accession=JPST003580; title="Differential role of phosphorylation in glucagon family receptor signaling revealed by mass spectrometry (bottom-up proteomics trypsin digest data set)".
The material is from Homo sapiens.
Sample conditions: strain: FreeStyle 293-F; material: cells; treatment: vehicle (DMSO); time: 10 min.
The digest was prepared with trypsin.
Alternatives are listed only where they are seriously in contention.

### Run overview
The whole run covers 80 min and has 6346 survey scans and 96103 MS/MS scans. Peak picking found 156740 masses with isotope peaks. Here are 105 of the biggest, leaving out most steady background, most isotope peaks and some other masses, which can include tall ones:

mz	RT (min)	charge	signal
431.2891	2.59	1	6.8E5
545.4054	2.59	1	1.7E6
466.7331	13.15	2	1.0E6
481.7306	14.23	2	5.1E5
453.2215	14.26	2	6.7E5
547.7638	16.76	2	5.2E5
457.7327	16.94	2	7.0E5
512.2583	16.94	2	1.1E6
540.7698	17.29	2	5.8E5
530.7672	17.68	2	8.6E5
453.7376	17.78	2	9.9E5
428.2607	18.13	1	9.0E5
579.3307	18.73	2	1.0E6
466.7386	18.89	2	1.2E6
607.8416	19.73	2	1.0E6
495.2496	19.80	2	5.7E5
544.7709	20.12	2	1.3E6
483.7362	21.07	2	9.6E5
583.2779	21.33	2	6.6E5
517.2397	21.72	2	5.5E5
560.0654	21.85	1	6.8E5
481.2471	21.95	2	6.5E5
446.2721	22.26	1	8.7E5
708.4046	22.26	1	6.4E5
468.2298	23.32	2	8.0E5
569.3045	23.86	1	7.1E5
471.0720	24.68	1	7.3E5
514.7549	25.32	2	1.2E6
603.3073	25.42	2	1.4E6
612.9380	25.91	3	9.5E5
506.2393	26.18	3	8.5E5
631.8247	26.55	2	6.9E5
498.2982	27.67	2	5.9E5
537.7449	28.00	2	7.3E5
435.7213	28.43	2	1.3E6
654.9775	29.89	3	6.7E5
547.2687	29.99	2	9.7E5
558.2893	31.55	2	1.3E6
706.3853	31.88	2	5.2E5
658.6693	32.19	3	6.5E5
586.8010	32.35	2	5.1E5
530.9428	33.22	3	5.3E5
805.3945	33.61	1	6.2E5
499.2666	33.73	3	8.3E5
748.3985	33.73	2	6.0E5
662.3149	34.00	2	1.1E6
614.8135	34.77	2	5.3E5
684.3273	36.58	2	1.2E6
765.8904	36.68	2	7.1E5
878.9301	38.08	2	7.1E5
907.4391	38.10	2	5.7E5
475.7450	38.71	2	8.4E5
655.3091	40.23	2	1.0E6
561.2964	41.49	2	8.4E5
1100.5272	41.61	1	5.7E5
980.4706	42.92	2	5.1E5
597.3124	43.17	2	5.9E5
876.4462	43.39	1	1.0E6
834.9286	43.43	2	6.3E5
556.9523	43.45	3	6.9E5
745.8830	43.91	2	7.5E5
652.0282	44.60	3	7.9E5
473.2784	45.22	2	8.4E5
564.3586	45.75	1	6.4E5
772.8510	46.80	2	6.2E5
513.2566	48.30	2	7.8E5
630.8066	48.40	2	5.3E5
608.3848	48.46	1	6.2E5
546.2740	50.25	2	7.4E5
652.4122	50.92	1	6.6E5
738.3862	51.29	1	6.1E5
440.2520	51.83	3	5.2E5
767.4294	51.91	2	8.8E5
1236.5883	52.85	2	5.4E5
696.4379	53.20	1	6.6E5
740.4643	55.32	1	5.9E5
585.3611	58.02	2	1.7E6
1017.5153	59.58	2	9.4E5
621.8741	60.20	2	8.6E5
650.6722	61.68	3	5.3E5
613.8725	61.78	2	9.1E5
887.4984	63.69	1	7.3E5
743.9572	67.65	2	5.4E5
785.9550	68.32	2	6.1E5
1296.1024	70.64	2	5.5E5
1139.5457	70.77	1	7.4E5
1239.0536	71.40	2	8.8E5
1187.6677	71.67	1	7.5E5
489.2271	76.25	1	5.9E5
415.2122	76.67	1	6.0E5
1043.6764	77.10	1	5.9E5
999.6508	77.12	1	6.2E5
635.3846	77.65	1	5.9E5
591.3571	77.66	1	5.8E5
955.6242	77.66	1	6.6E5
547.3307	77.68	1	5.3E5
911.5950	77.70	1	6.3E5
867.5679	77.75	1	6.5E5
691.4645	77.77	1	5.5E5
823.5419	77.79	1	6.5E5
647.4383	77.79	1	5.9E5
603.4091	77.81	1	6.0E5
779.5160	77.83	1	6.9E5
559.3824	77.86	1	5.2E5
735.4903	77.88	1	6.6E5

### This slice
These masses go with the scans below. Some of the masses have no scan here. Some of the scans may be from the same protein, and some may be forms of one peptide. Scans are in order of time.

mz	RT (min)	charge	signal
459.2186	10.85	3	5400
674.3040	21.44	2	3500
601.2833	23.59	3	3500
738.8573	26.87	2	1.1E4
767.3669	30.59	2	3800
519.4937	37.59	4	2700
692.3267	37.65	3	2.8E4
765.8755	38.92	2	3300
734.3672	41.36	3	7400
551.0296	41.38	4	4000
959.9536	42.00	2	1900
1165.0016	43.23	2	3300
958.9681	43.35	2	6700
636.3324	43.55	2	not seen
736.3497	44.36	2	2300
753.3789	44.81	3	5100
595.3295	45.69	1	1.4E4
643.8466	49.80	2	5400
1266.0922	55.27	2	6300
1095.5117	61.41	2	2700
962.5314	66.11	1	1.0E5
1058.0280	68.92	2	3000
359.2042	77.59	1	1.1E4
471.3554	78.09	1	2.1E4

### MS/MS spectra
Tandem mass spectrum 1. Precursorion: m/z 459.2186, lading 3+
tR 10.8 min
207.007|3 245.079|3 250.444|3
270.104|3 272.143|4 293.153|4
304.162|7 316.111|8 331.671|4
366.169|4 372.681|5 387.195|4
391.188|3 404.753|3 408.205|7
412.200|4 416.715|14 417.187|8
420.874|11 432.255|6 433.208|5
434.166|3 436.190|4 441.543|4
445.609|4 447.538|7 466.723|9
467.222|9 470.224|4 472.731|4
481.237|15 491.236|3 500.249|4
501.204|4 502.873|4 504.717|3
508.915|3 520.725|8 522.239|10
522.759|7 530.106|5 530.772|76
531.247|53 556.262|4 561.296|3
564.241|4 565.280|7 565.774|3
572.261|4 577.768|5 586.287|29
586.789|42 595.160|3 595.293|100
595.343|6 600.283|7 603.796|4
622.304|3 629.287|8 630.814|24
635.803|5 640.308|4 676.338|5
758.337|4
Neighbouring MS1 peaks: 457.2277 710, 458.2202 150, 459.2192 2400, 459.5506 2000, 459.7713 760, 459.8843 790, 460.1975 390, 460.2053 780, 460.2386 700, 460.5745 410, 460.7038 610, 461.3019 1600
Proposed sequence: DAEVERDEERK
Confidence: almost certain
Assignments: {"432.255": "y3", "561.296": "y4", "416.715": "y6++", "481.237": "y7++", "530.772": "y8++", "595.293": "y9++", "630.814": "y10++", "420.874": "y10+++", "316.111": "b3", "408.205": "y6-NH3++", "586.287": "y9-H2O++", "622.304": "y10-NH3++", "500.249": "internal VERD"}

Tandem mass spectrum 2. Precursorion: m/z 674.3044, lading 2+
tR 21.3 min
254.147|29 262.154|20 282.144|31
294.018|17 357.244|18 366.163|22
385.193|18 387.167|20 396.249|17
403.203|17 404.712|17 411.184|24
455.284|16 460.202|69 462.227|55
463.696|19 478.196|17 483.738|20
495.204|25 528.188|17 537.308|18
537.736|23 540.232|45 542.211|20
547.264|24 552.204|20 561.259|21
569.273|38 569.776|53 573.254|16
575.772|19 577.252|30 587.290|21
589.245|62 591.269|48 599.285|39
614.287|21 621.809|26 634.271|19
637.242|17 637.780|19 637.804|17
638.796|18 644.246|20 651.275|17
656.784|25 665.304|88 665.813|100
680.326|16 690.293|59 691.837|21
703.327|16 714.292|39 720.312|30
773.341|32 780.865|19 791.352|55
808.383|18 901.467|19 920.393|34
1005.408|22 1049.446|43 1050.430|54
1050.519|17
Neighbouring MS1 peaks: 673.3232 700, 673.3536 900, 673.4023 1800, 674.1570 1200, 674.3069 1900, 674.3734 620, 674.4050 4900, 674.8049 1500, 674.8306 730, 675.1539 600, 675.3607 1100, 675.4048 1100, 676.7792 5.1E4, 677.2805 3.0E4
Proposed sequence: [Carbamidomethyl]-QLEEAEEEASR
Confidence: less likely
Assignments: {"262.154": "y2", "462.227": "y4", "591.269": "y5", "720.312": "y6", "791.352": "y7", "920.393": "y8", "1049.446": "y9", "573.254": "y5-H2O", "773.341": "y7-H2O", "387.167": "y7-H2O++", "282.144": "b2-NH3", "411.184": "b3-NH3", "540.232": "b4-NH3", "665.304": "precursor-H2O++"}

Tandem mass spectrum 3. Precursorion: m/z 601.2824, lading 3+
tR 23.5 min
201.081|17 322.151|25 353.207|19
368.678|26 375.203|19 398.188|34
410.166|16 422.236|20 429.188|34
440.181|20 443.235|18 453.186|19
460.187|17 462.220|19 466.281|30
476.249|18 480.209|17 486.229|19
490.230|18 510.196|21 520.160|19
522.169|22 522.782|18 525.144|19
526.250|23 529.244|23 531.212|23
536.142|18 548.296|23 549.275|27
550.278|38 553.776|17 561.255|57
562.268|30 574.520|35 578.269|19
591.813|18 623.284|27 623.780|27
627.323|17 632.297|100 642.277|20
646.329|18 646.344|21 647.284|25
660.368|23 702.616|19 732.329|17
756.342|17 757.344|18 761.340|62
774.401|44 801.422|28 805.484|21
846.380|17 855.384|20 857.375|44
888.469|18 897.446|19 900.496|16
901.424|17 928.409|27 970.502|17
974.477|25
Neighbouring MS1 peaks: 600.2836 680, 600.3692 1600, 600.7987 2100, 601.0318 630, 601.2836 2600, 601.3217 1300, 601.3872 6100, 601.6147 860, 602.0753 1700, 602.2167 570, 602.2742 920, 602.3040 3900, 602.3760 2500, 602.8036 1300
Proposed sequence: not identified

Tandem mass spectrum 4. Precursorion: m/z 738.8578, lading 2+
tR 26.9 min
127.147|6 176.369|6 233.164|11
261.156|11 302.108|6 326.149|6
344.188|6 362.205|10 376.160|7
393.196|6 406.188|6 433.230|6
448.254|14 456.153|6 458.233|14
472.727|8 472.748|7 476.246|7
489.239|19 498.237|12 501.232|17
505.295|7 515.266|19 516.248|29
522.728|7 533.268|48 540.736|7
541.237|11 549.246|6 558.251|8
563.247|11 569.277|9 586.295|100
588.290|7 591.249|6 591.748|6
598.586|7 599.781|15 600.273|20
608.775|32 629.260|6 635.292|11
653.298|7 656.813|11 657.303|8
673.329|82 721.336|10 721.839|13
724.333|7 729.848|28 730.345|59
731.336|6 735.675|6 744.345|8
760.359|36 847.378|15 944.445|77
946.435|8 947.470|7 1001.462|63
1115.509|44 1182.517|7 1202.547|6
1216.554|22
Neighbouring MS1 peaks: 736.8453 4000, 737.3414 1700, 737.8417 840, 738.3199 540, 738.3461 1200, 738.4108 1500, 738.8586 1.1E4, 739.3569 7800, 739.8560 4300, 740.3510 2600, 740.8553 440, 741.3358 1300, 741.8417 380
Proposed sequence: FLTNGPSSSPGQER
Confidence: almost certain
Assignments: {"489.239": "y4", "586.295": "y5", "673.329": "y6", "760.359": "y7", "847.378": "y8", "944.445": "y9", "472.727": "y9++", "1001.462": "y10", "501.232": "y10++", "1115.509": "y11", "558.251": "y11++", "1216.554": "y12", "608.775": "y12++", "261.156": "b2", "362.205": "b3", "476.246": "b4", "533.268": "b5", "569.277": "y5-NH3", "549.246": "y11-H2O++", "599.781": "y12-H2O++", "600.273": "y12-NH3++", "656.813": "y13-NH3++", "458.233": "b4-H2O", "515.266": "b5-H2O", "516.248": "b5-NH3", "233.164": "a2", "448.254": "a4", "729.848": "precursor-H2O++", "730.345": "precursor-NH3++"}

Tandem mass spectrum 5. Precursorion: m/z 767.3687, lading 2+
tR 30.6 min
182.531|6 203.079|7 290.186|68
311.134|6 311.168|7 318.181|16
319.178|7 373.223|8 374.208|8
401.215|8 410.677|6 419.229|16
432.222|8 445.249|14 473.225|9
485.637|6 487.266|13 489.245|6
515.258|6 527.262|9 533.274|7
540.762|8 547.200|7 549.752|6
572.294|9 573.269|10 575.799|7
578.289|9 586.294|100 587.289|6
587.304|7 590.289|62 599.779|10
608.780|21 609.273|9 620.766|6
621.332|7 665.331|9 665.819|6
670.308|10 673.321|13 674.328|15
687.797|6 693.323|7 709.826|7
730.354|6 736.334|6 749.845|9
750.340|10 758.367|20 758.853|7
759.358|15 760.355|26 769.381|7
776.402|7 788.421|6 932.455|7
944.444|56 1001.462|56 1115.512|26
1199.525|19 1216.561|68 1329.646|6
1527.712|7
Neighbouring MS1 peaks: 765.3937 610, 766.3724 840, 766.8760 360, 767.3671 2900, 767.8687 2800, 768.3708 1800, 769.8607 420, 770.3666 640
Relative to scan 4, this peptide measures about 57.02 Da heavier. Shared peaks include that scan's y5, y6, y7, y9, y10, y11, y12 and y12++. Moved by the same mass: that scan's b2 to 318.181, b3 to 419.229, b4 to 533.274, b5 to 590.289.
Proposed sequence: [Carbamidomethyl]-FLTNGPSSSPGQER
Confidence: more likely than not
Assignments: {"432.222": "y3", "489.245": "y4", "586.294": "y5", "673.321": "y6", "760.355": "y7", "944.444": "y9", "1001.462": "y10", "1115.512": "y11", "1216.561": "y12", "608.780": "y12++", "1329.646": "y13", "665.331": "y13++", "318.181": "b2", "419.229": "b3", "533.274": "b4", "590.289": "b5", "549.752": "y11-NH3++", "1199.525": "y12-NH3", "599.779": "y12-H2O++", "401.215": "b3-H2O", "515.258": "b4-H2O", "572.294": "b5-H2O", "573.269": "b5-NH3", "670.308": "b6-NH3", "290.186": "a2", "758.367": "precursor-H2O++", "758.853": "precursor-NH3++"}

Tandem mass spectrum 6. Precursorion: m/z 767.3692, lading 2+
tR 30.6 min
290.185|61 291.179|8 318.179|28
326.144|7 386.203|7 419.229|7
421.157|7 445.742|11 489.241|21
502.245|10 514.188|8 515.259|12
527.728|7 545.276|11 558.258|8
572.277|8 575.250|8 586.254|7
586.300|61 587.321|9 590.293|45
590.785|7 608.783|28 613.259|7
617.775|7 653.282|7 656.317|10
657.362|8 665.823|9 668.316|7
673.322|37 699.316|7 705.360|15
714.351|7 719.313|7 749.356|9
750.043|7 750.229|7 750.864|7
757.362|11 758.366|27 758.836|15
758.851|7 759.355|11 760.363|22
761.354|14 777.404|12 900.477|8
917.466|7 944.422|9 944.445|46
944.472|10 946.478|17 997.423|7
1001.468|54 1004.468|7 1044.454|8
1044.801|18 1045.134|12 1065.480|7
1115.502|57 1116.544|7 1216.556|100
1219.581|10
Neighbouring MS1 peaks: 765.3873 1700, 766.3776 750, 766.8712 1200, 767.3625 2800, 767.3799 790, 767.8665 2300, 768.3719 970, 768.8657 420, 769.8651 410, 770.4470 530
Compared with scan 4, this peptide measures about 57.02 Da heavier. The peaks in common include scan 4's y6, y7, y9, y10, y11, y11++, y12 and y12++. Moved by the same mass: that scan's b2 to 318.179, b3 to 419.229, b5 to 590.293.
Proposed sequence: [Carbamidomethyl]-FLTNGPSSSPGQER
Confidence: more likely than not
Assignments: {"489.241": "y4", "586.300": "y5", "673.322": "y6", "760.363": "y7", "944.445": "y9", "1001.468": "y10", "1115.502": "y11", "558.258": "y11++", "1216.556": "y12", "608.783": "y12++", "318.179": "b2", "419.229": "b3", "590.293": "b5", "656.317": "y13-H2O++", "515.259": "b4-H2O", "572.277": "b5-H2O", "757.362": "b7-NH3", "290.185": "a2", "758.366": "precursor-H2O++", "758.851": "precursor-NH3++", "386.203": "internal LTNG", "759.355": "precursor-NH3++ iso1"}

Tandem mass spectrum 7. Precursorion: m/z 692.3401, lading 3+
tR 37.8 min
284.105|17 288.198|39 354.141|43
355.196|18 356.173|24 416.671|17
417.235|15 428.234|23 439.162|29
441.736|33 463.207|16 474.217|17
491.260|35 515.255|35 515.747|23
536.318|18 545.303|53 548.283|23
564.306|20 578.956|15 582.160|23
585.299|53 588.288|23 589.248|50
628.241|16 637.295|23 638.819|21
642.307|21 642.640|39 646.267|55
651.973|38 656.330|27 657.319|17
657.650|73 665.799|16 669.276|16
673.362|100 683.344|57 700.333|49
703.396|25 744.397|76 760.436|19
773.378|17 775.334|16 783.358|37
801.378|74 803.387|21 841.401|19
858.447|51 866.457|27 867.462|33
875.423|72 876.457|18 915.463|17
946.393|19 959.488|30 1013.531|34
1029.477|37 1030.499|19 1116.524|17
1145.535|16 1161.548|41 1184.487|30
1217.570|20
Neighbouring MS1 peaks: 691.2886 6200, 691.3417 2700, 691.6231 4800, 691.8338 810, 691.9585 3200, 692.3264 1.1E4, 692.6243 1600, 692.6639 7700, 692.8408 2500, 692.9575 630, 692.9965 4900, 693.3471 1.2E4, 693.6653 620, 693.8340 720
Proposed sequence: RGELEDTLDSTNAQQELR
Confidence: almost certain
Assignments: {"288.198": "y2", "545.303": "y4", "673.362": "y5", "744.397": "y6", "858.447": "y7", "959.488": "y8", "1161.548": "y10", "585.299": "b5", "700.333": "b6", "801.378": "b7", "1029.477": "b9", "515.255": "b9++", "1116.524": "b10", "1217.570": "b11", "656.330": "y5-NH3", "841.401": "y7-NH3", "783.358": "b7-H2O", "773.378": "a7"}

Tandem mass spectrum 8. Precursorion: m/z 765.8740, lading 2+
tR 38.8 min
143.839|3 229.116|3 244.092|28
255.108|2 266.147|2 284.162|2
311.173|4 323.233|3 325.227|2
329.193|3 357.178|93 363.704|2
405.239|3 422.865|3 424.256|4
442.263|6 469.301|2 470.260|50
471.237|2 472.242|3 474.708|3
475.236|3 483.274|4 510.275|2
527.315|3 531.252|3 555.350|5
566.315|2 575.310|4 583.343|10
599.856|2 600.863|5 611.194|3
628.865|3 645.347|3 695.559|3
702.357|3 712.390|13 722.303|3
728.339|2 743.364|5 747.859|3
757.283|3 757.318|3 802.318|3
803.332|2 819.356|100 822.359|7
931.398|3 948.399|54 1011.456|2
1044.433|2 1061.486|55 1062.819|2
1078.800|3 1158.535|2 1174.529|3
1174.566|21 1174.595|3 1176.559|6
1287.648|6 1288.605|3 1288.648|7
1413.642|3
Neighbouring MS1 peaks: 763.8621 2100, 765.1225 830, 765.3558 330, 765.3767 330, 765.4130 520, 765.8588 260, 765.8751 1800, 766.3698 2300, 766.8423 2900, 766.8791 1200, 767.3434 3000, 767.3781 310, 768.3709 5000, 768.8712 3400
Proposed sequence: [Carbamidomethyl]-ADLLLEPC[Carbamidomethyl]SHYR
Confidence: more likely than not
Assignments: {"475.236": "y3", "722.303": "y5", "819.356": "y6", "948.399": "y7", "474.708": "y7++", "1061.486": "y8", "531.252": "y8++", "1174.566": "y9", "1287.648": "y10", "244.092": "b2", "357.178": "b3", "470.260": "b4", "583.343": "b5", "712.390": "b6", "802.318": "y6-NH3", "442.263": "a4", "555.350": "a5", "229.116": "internal DL", "469.301": "internal LLLE", "1288.648": "y10 iso1"}

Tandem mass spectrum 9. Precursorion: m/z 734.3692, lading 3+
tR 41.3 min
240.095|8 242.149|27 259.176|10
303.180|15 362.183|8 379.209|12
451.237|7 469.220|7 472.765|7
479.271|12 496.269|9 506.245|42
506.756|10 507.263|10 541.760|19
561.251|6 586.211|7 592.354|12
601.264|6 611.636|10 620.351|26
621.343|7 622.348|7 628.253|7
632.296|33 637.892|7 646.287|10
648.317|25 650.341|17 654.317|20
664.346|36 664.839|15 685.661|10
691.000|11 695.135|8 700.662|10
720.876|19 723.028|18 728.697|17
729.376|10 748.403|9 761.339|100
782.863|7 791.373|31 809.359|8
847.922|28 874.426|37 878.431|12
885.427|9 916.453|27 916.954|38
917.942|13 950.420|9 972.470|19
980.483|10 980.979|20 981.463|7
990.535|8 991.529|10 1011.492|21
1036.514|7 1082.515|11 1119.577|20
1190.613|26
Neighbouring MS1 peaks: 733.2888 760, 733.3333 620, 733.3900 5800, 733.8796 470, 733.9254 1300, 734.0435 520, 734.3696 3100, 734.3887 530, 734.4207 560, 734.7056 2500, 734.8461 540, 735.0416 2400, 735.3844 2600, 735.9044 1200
Proposed sequence: LQQHIQELEAHLEAEEGAR
Confidence: almost certain
Assignments: {"303.180": "y3", "632.296": "y6", "761.339": "y7", "874.426": "y8", "1011.492": "y9", "506.245": "y9++", "1082.515": "y10", "541.760": "y10++", "791.373": "y14++", "847.922": "y15++", "916.453": "y16++", "980.483": "y17++", "242.149": "b2", "507.263": "b4", "620.351": "b5", "748.403": "b6", "990.535": "b8", "1119.577": "b9", "1190.613": "b10", "664.346": "b11++", "720.876": "b12++", "885.427": "b15++", "654.317": "y12-NH3++", "782.863": "y14-NH3++", "479.271": "a4", "592.354": "a5", "728.697": "precursor-NH3+++", "379.209": "internal QHI", "916.954": "y16++ iso1", "980.979": "y17++ iso1"}

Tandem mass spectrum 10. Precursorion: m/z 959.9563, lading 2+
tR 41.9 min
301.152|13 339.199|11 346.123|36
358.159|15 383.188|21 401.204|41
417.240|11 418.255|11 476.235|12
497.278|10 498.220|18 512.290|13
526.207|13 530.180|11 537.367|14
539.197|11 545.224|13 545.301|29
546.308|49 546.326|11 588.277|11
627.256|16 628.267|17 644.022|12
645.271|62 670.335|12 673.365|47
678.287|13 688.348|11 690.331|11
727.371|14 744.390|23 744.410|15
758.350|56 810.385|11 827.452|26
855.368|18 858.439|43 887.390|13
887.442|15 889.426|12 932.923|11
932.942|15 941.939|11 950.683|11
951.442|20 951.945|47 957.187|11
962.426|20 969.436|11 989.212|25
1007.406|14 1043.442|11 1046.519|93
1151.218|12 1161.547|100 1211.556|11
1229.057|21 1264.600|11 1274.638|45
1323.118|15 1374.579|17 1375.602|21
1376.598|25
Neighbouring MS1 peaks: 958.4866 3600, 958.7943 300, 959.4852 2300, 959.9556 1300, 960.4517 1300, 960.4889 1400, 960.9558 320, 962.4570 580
Against scan 7, the neutral mass is about 156.10 Da lighter. Recurring here: scan 7's y4, y5, y6, y7 and y10. Moved by the same mass: scan 7's b7 to 645.271 (b6 here).
Proposed sequence: GELEDTLDSTNAQQELR
Confidence: almost certain
Assignments: {"417.240": "y3", "545.301": "y4", "673.365": "y5", "744.390": "y6", "858.439": "y7", "1046.519": "y9", "1161.547": "y10", "1274.638": "y11", "688.348": "y12++", "810.385": "y14++", "645.271": "b6", "758.350": "b7", "1374.579": "b13", "727.371": "y6-NH3", "526.207": "b5-H2O", "627.256": "b6-H2O", "855.368": "b8-H2O", "1043.442": "b10-H2O", "951.442": "precursor-NH3++", "346.123": "internal EDT", "358.159": "internal LED"}

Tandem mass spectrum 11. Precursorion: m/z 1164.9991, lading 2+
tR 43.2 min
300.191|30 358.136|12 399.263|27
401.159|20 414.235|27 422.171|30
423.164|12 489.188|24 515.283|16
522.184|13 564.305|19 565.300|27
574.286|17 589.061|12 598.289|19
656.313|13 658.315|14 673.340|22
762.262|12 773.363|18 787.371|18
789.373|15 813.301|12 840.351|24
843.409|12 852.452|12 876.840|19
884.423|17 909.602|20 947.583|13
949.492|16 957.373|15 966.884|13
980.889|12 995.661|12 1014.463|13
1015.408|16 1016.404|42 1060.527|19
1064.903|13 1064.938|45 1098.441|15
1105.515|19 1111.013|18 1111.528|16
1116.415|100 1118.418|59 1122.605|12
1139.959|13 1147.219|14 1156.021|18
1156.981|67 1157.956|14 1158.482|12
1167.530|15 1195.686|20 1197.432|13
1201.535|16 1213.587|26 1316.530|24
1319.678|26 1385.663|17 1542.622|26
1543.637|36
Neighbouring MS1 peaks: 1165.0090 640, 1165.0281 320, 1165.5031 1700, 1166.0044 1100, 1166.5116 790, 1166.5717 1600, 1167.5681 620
Proposed sequence: TVVVNC[Carbamidomethyl]NPETVSTDFDEC[Carbamidomethyl]DK
Confidence: almost certain
Assignments: {"422.171": "y3", "813.301": "y6", "1116.415": "y9", "1316.530": "y11", "1542.622": "y13", "1015.408": "y17++", "1064.938": "y18++", "300.191": "b3", "399.263": "b4", "673.340": "b6", "787.371": "b7", "884.423": "b8", "1213.587": "b11", "957.373": "y16-NH3++", "656.313": "b6-NH3", "1543.637": "y13 iso1"}

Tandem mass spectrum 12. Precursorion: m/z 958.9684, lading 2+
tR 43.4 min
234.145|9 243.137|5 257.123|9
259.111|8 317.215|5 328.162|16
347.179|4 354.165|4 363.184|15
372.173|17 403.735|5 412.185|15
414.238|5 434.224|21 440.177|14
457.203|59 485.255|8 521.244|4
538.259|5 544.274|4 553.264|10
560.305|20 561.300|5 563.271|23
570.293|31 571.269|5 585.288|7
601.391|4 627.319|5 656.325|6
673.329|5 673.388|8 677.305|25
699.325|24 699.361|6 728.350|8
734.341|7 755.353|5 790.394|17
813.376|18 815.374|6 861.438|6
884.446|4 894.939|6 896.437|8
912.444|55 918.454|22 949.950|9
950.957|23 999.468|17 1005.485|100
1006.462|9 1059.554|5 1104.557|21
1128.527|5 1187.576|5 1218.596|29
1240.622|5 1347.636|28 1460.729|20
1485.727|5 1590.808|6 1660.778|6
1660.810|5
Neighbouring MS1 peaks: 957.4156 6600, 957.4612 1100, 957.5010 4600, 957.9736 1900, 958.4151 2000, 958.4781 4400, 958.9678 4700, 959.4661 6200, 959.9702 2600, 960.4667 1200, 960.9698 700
Proposed sequence: [Carbamidomethyl]-AQAELENVSGALNEAESK
Confidence: highly likely
Assignments: {"234.145": "y2", "363.184": "y3", "434.224": "y4", "563.271": "y5", "677.305": "y6", "790.394": "y7", "861.438": "y8", "918.454": "y9", "1005.485": "y10", "1104.557": "y11", "1218.596": "y12", "1347.636": "y13", "1460.729": "y14", "1660.810": "y16", "894.939": "y17++", "257.123": "b2", "328.162": "b3", "457.203": "b4", "570.293": "b5", "699.325": "b6", "813.376": "b7", "912.444": "b8", "999.468": "b9", "1240.622": "b12", "544.274": "y11-NH3++", "440.177": "b4-NH3", "553.264": "b5-NH3", "884.446": "a8", "949.950": "precursor-H2O++", "243.137": "internal EL"}

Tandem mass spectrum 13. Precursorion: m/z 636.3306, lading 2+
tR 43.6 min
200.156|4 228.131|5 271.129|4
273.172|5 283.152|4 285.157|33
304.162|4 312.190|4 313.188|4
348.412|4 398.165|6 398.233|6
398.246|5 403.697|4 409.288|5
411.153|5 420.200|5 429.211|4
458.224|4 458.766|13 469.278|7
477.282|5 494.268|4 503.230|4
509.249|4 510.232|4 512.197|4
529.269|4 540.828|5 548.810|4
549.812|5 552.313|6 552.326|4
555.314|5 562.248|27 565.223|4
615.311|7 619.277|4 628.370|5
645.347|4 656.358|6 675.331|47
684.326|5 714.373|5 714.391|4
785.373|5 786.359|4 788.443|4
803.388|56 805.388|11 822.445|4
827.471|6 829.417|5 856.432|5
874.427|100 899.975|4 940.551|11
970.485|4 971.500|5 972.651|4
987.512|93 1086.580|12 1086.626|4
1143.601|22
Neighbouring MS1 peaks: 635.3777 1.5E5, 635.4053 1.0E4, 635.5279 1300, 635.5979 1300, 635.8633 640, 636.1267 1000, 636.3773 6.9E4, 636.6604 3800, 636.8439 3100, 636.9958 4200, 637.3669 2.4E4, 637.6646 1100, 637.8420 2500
Proposed sequence: [Carbamidomethyl]-AGVLAQLEEER
Confidence: highly likely
Assignments: {"304.162": "y2", "562.248": "y4", "675.331": "y5", "803.388": "y6", "874.427": "y7", "987.512": "y8", "1086.580": "y9", "1143.601": "y10", "285.157": "b3", "469.278": "b5", "785.373": "y6-H2O", "786.359": "y6-NH3", "970.485": "y8-NH3", "313.188": "internal LAQ"}

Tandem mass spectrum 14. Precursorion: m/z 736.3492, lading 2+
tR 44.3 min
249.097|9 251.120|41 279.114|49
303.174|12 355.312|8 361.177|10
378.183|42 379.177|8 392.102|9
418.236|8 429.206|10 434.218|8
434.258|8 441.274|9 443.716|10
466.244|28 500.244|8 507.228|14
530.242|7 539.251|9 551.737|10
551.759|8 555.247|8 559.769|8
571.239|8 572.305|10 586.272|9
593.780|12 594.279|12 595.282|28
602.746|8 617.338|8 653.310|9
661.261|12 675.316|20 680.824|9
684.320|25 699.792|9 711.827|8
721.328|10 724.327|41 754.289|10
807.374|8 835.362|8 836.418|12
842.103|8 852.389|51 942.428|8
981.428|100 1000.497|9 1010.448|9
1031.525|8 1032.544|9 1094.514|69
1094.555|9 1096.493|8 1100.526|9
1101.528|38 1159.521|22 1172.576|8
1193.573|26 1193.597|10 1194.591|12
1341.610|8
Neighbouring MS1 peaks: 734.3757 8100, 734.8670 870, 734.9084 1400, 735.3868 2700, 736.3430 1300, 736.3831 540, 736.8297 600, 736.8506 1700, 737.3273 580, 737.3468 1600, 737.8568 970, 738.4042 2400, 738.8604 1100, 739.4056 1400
Proposed sequence: MFVLEQEEYQR
Confidence: almost certain
Assignments: {"303.174": "y2", "466.244": "y3", "595.282": "y4", "724.327": "y5", "852.389": "y6", "981.428": "y7", "1094.514": "y8", "1193.573": "y9", "279.114": "b2", "378.183": "b3", "835.362": "y6-NH3", "539.251": "y8-NH3++", "251.120": "a2"}

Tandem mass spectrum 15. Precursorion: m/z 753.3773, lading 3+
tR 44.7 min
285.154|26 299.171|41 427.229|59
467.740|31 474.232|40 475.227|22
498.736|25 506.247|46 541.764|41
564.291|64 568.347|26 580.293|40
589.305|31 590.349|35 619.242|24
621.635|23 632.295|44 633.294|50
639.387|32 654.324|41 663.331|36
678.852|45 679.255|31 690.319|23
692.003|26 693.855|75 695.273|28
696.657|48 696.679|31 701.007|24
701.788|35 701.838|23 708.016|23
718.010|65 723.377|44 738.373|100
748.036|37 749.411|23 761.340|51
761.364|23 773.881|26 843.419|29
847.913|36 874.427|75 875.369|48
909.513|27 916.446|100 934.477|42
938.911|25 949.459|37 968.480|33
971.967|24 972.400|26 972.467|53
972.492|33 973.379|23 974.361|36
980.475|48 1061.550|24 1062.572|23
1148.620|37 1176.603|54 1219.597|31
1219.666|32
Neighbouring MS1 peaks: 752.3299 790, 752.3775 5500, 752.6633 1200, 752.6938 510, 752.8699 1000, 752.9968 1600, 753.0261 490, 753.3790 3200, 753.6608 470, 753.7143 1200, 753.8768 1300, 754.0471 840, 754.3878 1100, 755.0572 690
Compared with scan 9, this peptide measures about 57.02 Da heavier. The peaks in common include that scan's y6, y7, y8, y9++, y10++, y15++, y16++ and y17++. Moved by the same mass: that scan's b2 to 299.171, b4 to 564.291, b9 to 1176.603.
Proposed sequence: [Carbamidomethyl]-LQQHIQELEAHLEAEEGAR
Confidence: more likely than not
Assignments: {"632.295": "y6", "761.340": "y7", "874.427": "y8", "506.247": "y9++", "541.764": "y10++", "847.913": "y15++", "916.446": "y16++", "980.475": "y17++", "696.679": "y18+++", "299.171": "b2", "427.229": "b3", "564.291": "b4", "934.477": "b7", "467.740": "b7++", "1176.603": "b9", "654.324": "y12-NH3++", "971.967": "y17-NH3++", "580.293": "b9-NH3++", "972.467": "y17-NH3++ iso1"}

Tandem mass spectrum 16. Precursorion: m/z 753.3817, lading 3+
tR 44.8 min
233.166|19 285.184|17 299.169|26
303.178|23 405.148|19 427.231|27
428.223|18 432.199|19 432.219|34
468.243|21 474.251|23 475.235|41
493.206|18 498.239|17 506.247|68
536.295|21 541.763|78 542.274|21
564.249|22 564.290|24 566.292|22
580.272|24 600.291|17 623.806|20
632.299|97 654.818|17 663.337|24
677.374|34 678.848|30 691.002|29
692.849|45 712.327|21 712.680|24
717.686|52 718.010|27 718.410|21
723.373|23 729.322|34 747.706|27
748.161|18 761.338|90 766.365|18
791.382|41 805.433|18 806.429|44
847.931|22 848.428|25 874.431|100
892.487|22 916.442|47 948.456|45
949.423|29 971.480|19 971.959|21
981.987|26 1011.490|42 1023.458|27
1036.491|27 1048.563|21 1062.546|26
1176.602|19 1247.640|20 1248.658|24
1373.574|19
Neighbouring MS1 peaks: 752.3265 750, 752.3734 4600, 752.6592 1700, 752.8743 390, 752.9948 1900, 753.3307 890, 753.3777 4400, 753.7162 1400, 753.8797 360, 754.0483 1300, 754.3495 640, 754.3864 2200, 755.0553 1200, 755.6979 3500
Compared with scan 9, the neutral mass is about 57.04 Da heavier. The peaks in common include scan 9's y7, y8, y9, y9++, y10++, y14++, y15++ and y16++. Moved by the same mass: scan 9's b4 to 564.290, b5 to 677.374, b6 to 805.433, b9 to 1176.602, b10 to 1247.640.
Proposed sequence: [Carbamidomethyl]-LQQHIQELEAHLEAEEGAR
Confidence: about even
Assignments: {"303.178": "y3", "432.219": "y4", "632.299": "y6", "761.338": "y7", "874.431": "y8", "1011.490": "y9", "506.247": "y9++", "541.763": "y10++", "791.382": "y14++", "847.931": "y15++", "916.442": "y16++", "299.169": "b2", "427.231": "b3", "564.290": "b4", "677.374": "b5", "805.433": "b6", "1176.602": "b9", "1247.640": "b10", "692.849": "b11++", "971.480": "y17-H2O++", "971.959": "y17-NH3++", "536.295": "a4", "747.706": "precursor-NH3+++", "848.428": "y15++ iso1"}

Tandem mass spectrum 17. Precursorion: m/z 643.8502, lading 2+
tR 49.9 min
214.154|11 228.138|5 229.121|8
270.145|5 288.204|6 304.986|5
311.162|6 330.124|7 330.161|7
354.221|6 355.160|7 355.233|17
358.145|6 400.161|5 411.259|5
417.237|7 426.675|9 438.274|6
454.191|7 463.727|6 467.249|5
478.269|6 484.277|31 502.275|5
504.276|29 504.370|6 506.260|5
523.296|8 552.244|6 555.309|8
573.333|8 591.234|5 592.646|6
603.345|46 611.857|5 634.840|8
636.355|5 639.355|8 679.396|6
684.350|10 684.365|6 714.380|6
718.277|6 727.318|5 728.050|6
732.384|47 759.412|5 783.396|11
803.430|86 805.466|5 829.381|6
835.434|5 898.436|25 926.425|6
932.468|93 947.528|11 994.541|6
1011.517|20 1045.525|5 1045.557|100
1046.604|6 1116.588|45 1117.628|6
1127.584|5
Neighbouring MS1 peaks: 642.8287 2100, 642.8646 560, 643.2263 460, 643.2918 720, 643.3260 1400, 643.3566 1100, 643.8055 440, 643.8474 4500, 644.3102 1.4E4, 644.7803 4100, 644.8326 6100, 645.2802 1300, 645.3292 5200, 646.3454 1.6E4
Proposed sequence: [Carbamidomethyl]-LALEAEVSELR
Confidence: highly likely
Assignments: {"288.204": "y2", "417.237": "y3", "504.276": "y4", "603.345": "y5", "732.384": "y6", "803.430": "y7", "932.468": "y8", "1045.557": "y9", "1116.588": "y10", "355.233": "b3", "484.277": "b4", "555.309": "b5", "684.350": "b6", "714.380": "y6-H2O", "214.154": "a2", "634.840": "precursor-H2O++"}

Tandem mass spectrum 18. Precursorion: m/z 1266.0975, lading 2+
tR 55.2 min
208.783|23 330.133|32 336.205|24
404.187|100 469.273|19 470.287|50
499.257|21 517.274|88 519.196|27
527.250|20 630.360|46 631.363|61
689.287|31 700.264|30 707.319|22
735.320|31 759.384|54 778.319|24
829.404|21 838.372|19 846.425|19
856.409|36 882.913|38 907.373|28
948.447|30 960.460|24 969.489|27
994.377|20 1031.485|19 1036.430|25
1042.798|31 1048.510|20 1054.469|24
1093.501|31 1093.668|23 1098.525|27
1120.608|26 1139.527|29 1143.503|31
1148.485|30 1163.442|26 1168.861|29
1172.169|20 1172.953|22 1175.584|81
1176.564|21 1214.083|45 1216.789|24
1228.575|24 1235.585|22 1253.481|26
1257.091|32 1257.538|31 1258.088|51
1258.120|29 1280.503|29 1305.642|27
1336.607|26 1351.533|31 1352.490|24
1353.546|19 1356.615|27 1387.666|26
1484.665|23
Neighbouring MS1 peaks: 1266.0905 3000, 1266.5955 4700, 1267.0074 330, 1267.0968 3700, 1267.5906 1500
Proposed sequence: [Carbamidomethyl]-LGQLEEELEEEQSNSELLNDR
Confidence: more likely than not
Assignments: {"404.187": "y3", "517.274": "y4", "630.360": "y5", "846.425": "y7", "960.460": "y8", "1175.584": "y10", "469.273": "b4", "856.409": "b7", "969.489": "b8", "1098.525": "b9", "1356.615": "b11", "1484.665": "b12", "499.257": "y4-H2O", "829.404": "y7-NH3", "1143.503": "y19-H2O++", "1257.091": "precursor-H2O++"}

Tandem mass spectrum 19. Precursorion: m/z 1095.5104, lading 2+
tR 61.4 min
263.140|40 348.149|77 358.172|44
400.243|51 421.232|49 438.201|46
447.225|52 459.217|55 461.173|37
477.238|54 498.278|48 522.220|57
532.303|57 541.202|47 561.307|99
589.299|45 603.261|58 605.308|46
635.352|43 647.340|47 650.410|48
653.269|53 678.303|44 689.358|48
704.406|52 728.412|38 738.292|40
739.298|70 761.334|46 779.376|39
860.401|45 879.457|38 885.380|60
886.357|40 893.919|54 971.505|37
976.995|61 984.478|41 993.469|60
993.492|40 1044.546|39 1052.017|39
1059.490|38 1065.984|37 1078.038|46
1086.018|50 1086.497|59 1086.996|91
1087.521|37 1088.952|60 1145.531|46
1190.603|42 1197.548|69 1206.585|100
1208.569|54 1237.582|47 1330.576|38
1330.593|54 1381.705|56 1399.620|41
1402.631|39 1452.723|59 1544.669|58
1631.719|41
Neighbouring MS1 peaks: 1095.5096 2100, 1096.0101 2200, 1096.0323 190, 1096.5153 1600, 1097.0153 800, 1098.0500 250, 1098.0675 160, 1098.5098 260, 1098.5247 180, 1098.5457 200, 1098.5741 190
Proposed sequence: PSYVLSGSAMNVVFSEDEMK
Confidence: more likely than not
Assignments: {"522.220": "y4", "738.292": "y6", "885.380": "y7", "1197.548": "y10", "1399.620": "y12", "348.149": "b3", "447.225": "b4", "647.340": "b6", "993.469": "b10", "1206.585": "b12", "1452.723": "b14", "1086.497": "precursor-H2O++", "1086.996": "precursor-NH3++"}

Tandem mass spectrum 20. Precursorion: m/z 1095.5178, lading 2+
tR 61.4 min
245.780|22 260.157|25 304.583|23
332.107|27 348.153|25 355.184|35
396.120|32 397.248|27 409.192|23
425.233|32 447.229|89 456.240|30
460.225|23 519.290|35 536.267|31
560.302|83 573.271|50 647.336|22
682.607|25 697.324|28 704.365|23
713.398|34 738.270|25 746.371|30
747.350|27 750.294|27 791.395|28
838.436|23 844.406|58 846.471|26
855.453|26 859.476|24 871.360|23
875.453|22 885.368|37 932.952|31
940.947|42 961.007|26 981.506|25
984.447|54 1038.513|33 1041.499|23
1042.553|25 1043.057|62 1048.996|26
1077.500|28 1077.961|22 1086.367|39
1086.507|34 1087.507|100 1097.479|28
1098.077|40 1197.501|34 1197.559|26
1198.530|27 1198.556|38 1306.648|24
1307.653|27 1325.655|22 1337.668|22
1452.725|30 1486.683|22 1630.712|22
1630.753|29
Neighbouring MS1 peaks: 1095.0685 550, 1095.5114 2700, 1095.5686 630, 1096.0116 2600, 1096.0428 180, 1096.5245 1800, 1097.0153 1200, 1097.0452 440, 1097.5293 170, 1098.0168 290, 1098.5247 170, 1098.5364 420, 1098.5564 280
Proposed sequence: PSYVLSGSAMNVVFSEDEMK
Confidence: almost certain
Assignments: {"885.368": "y7", "984.447": "y8", "1197.559": "y10", "1486.683": "y13", "1630.712": "y15", "348.153": "b3", "447.229": "b4", "560.302": "b5", "647.336": "b6", "704.365": "b7", "791.395": "b8", "1452.725": "b14", "844.406": "b9-H2O", "1086.507": "precursor-H2O++", "332.107": "internal SED", "1198.556": "y10 iso1"}

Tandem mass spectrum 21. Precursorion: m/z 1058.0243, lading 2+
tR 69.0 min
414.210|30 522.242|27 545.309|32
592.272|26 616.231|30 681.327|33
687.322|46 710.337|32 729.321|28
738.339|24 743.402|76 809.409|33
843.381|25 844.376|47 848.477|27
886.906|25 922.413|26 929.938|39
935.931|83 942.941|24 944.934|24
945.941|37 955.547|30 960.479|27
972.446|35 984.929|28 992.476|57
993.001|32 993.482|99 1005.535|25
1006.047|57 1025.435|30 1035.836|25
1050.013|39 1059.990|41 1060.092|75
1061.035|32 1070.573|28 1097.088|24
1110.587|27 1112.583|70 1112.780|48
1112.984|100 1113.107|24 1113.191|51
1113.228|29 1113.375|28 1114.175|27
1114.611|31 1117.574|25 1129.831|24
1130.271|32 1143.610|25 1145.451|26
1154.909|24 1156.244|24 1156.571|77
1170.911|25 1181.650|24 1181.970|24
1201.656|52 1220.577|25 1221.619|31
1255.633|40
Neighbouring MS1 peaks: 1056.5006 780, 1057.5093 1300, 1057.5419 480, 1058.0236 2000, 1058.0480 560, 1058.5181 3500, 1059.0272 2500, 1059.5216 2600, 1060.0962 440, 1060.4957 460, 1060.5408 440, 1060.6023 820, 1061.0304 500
Proposed sequence: VHTVEDYQAIVDAEWNIL
Confidence: almost certain
Assignments: {"545.309": "y4", "1143.610": "y10", "681.327": "b6", "844.376": "b7", "972.446": "b8", "522.242": "b9++", "1156.571": "b10", "1255.633": "b11", "935.931": "b16++", "992.476": "b17++", "843.381": "y7-NH3"}

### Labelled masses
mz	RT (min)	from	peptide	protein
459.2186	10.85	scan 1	DAEVERDEERK	MYH14
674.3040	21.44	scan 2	[Carbamidomethyl]-QLEEAEEEASR (only a guess)	MYH14, if the peptide is right
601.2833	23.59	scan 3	unassigned	-
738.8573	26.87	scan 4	FLTNGPSSSPGQER	MYH14
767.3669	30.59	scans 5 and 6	[Carbamidomethyl]-FLTNGPSSSPGQER (uncertain)	MYH14, if the peptide is right
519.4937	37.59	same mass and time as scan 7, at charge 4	RGELEDTLDSTNAQQELR	MYH14
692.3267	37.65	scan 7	RGELEDTLDSTNAQQELR	MYH14
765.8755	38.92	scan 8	[Carbamidomethyl]-ADLLLEPC[Carbamidomethyl]SHYR (uncertain)	MYH14, if the peptide is right
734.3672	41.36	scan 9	LQQHIQELEAHLEAEEGAR	MYH14
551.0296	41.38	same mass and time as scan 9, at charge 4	LQQHIQELEAHLEAEEGAR	MYH14
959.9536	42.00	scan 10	GELEDTLDSTNAQQELR	MYH14
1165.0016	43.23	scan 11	TVVVNC[Carbamidomethyl]NPETVSTDFDEC[Carbamidomethyl]DK	CPS1
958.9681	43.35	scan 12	[Carbamidomethyl]-AQAELENVSGALNEAESK	MYH14
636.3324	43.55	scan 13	[Carbamidomethyl]-AGVLAQLEEER	MYH14
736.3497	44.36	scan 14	MFVLEQEEYQR	MYH14
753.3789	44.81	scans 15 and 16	[Carbamidomethyl]-LQQHIQELEAHLEAEEGAR (uncertain)	MYH14, if the peptide is right
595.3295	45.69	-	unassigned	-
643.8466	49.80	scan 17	[Carbamidomethyl]-LALEAEVSELR	MYH14
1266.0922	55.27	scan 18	[Carbamidomethyl]-LGQLEEELEEEQSNSELLNDR (uncertain)	MYH14, if the peptide is right
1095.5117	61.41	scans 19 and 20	PSYVLSGSAMNVVFSEDEMK	CPS1
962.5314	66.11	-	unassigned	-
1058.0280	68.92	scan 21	VHTVEDYQAIVDAEWNIL	CCT7
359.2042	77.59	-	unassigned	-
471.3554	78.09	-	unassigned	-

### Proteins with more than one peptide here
- Scans 1, 4, 7, 9, 10, 12, 13, 14 and 17: 9 peptides of Myosin-14 (MYH14, Q7Z406). These scans cover residues 329-342, 510-520, 789-799, 965-983, 1169-1186, 1244-1254, 1302-1319 and 1617-1627 of its 1995 residues. Scans 2, 5, 6, 8, 15, 16 and 18 may belong here too.
- Scans 11 and 20: 2 peptides of Carbamoyl-phosphate synthase [ammonia], mitochondrial (CPS1, P31327). These scans cover residues 1010-1029 and 1130-1149 of its 1500 residues. Scan 19 may belong here too.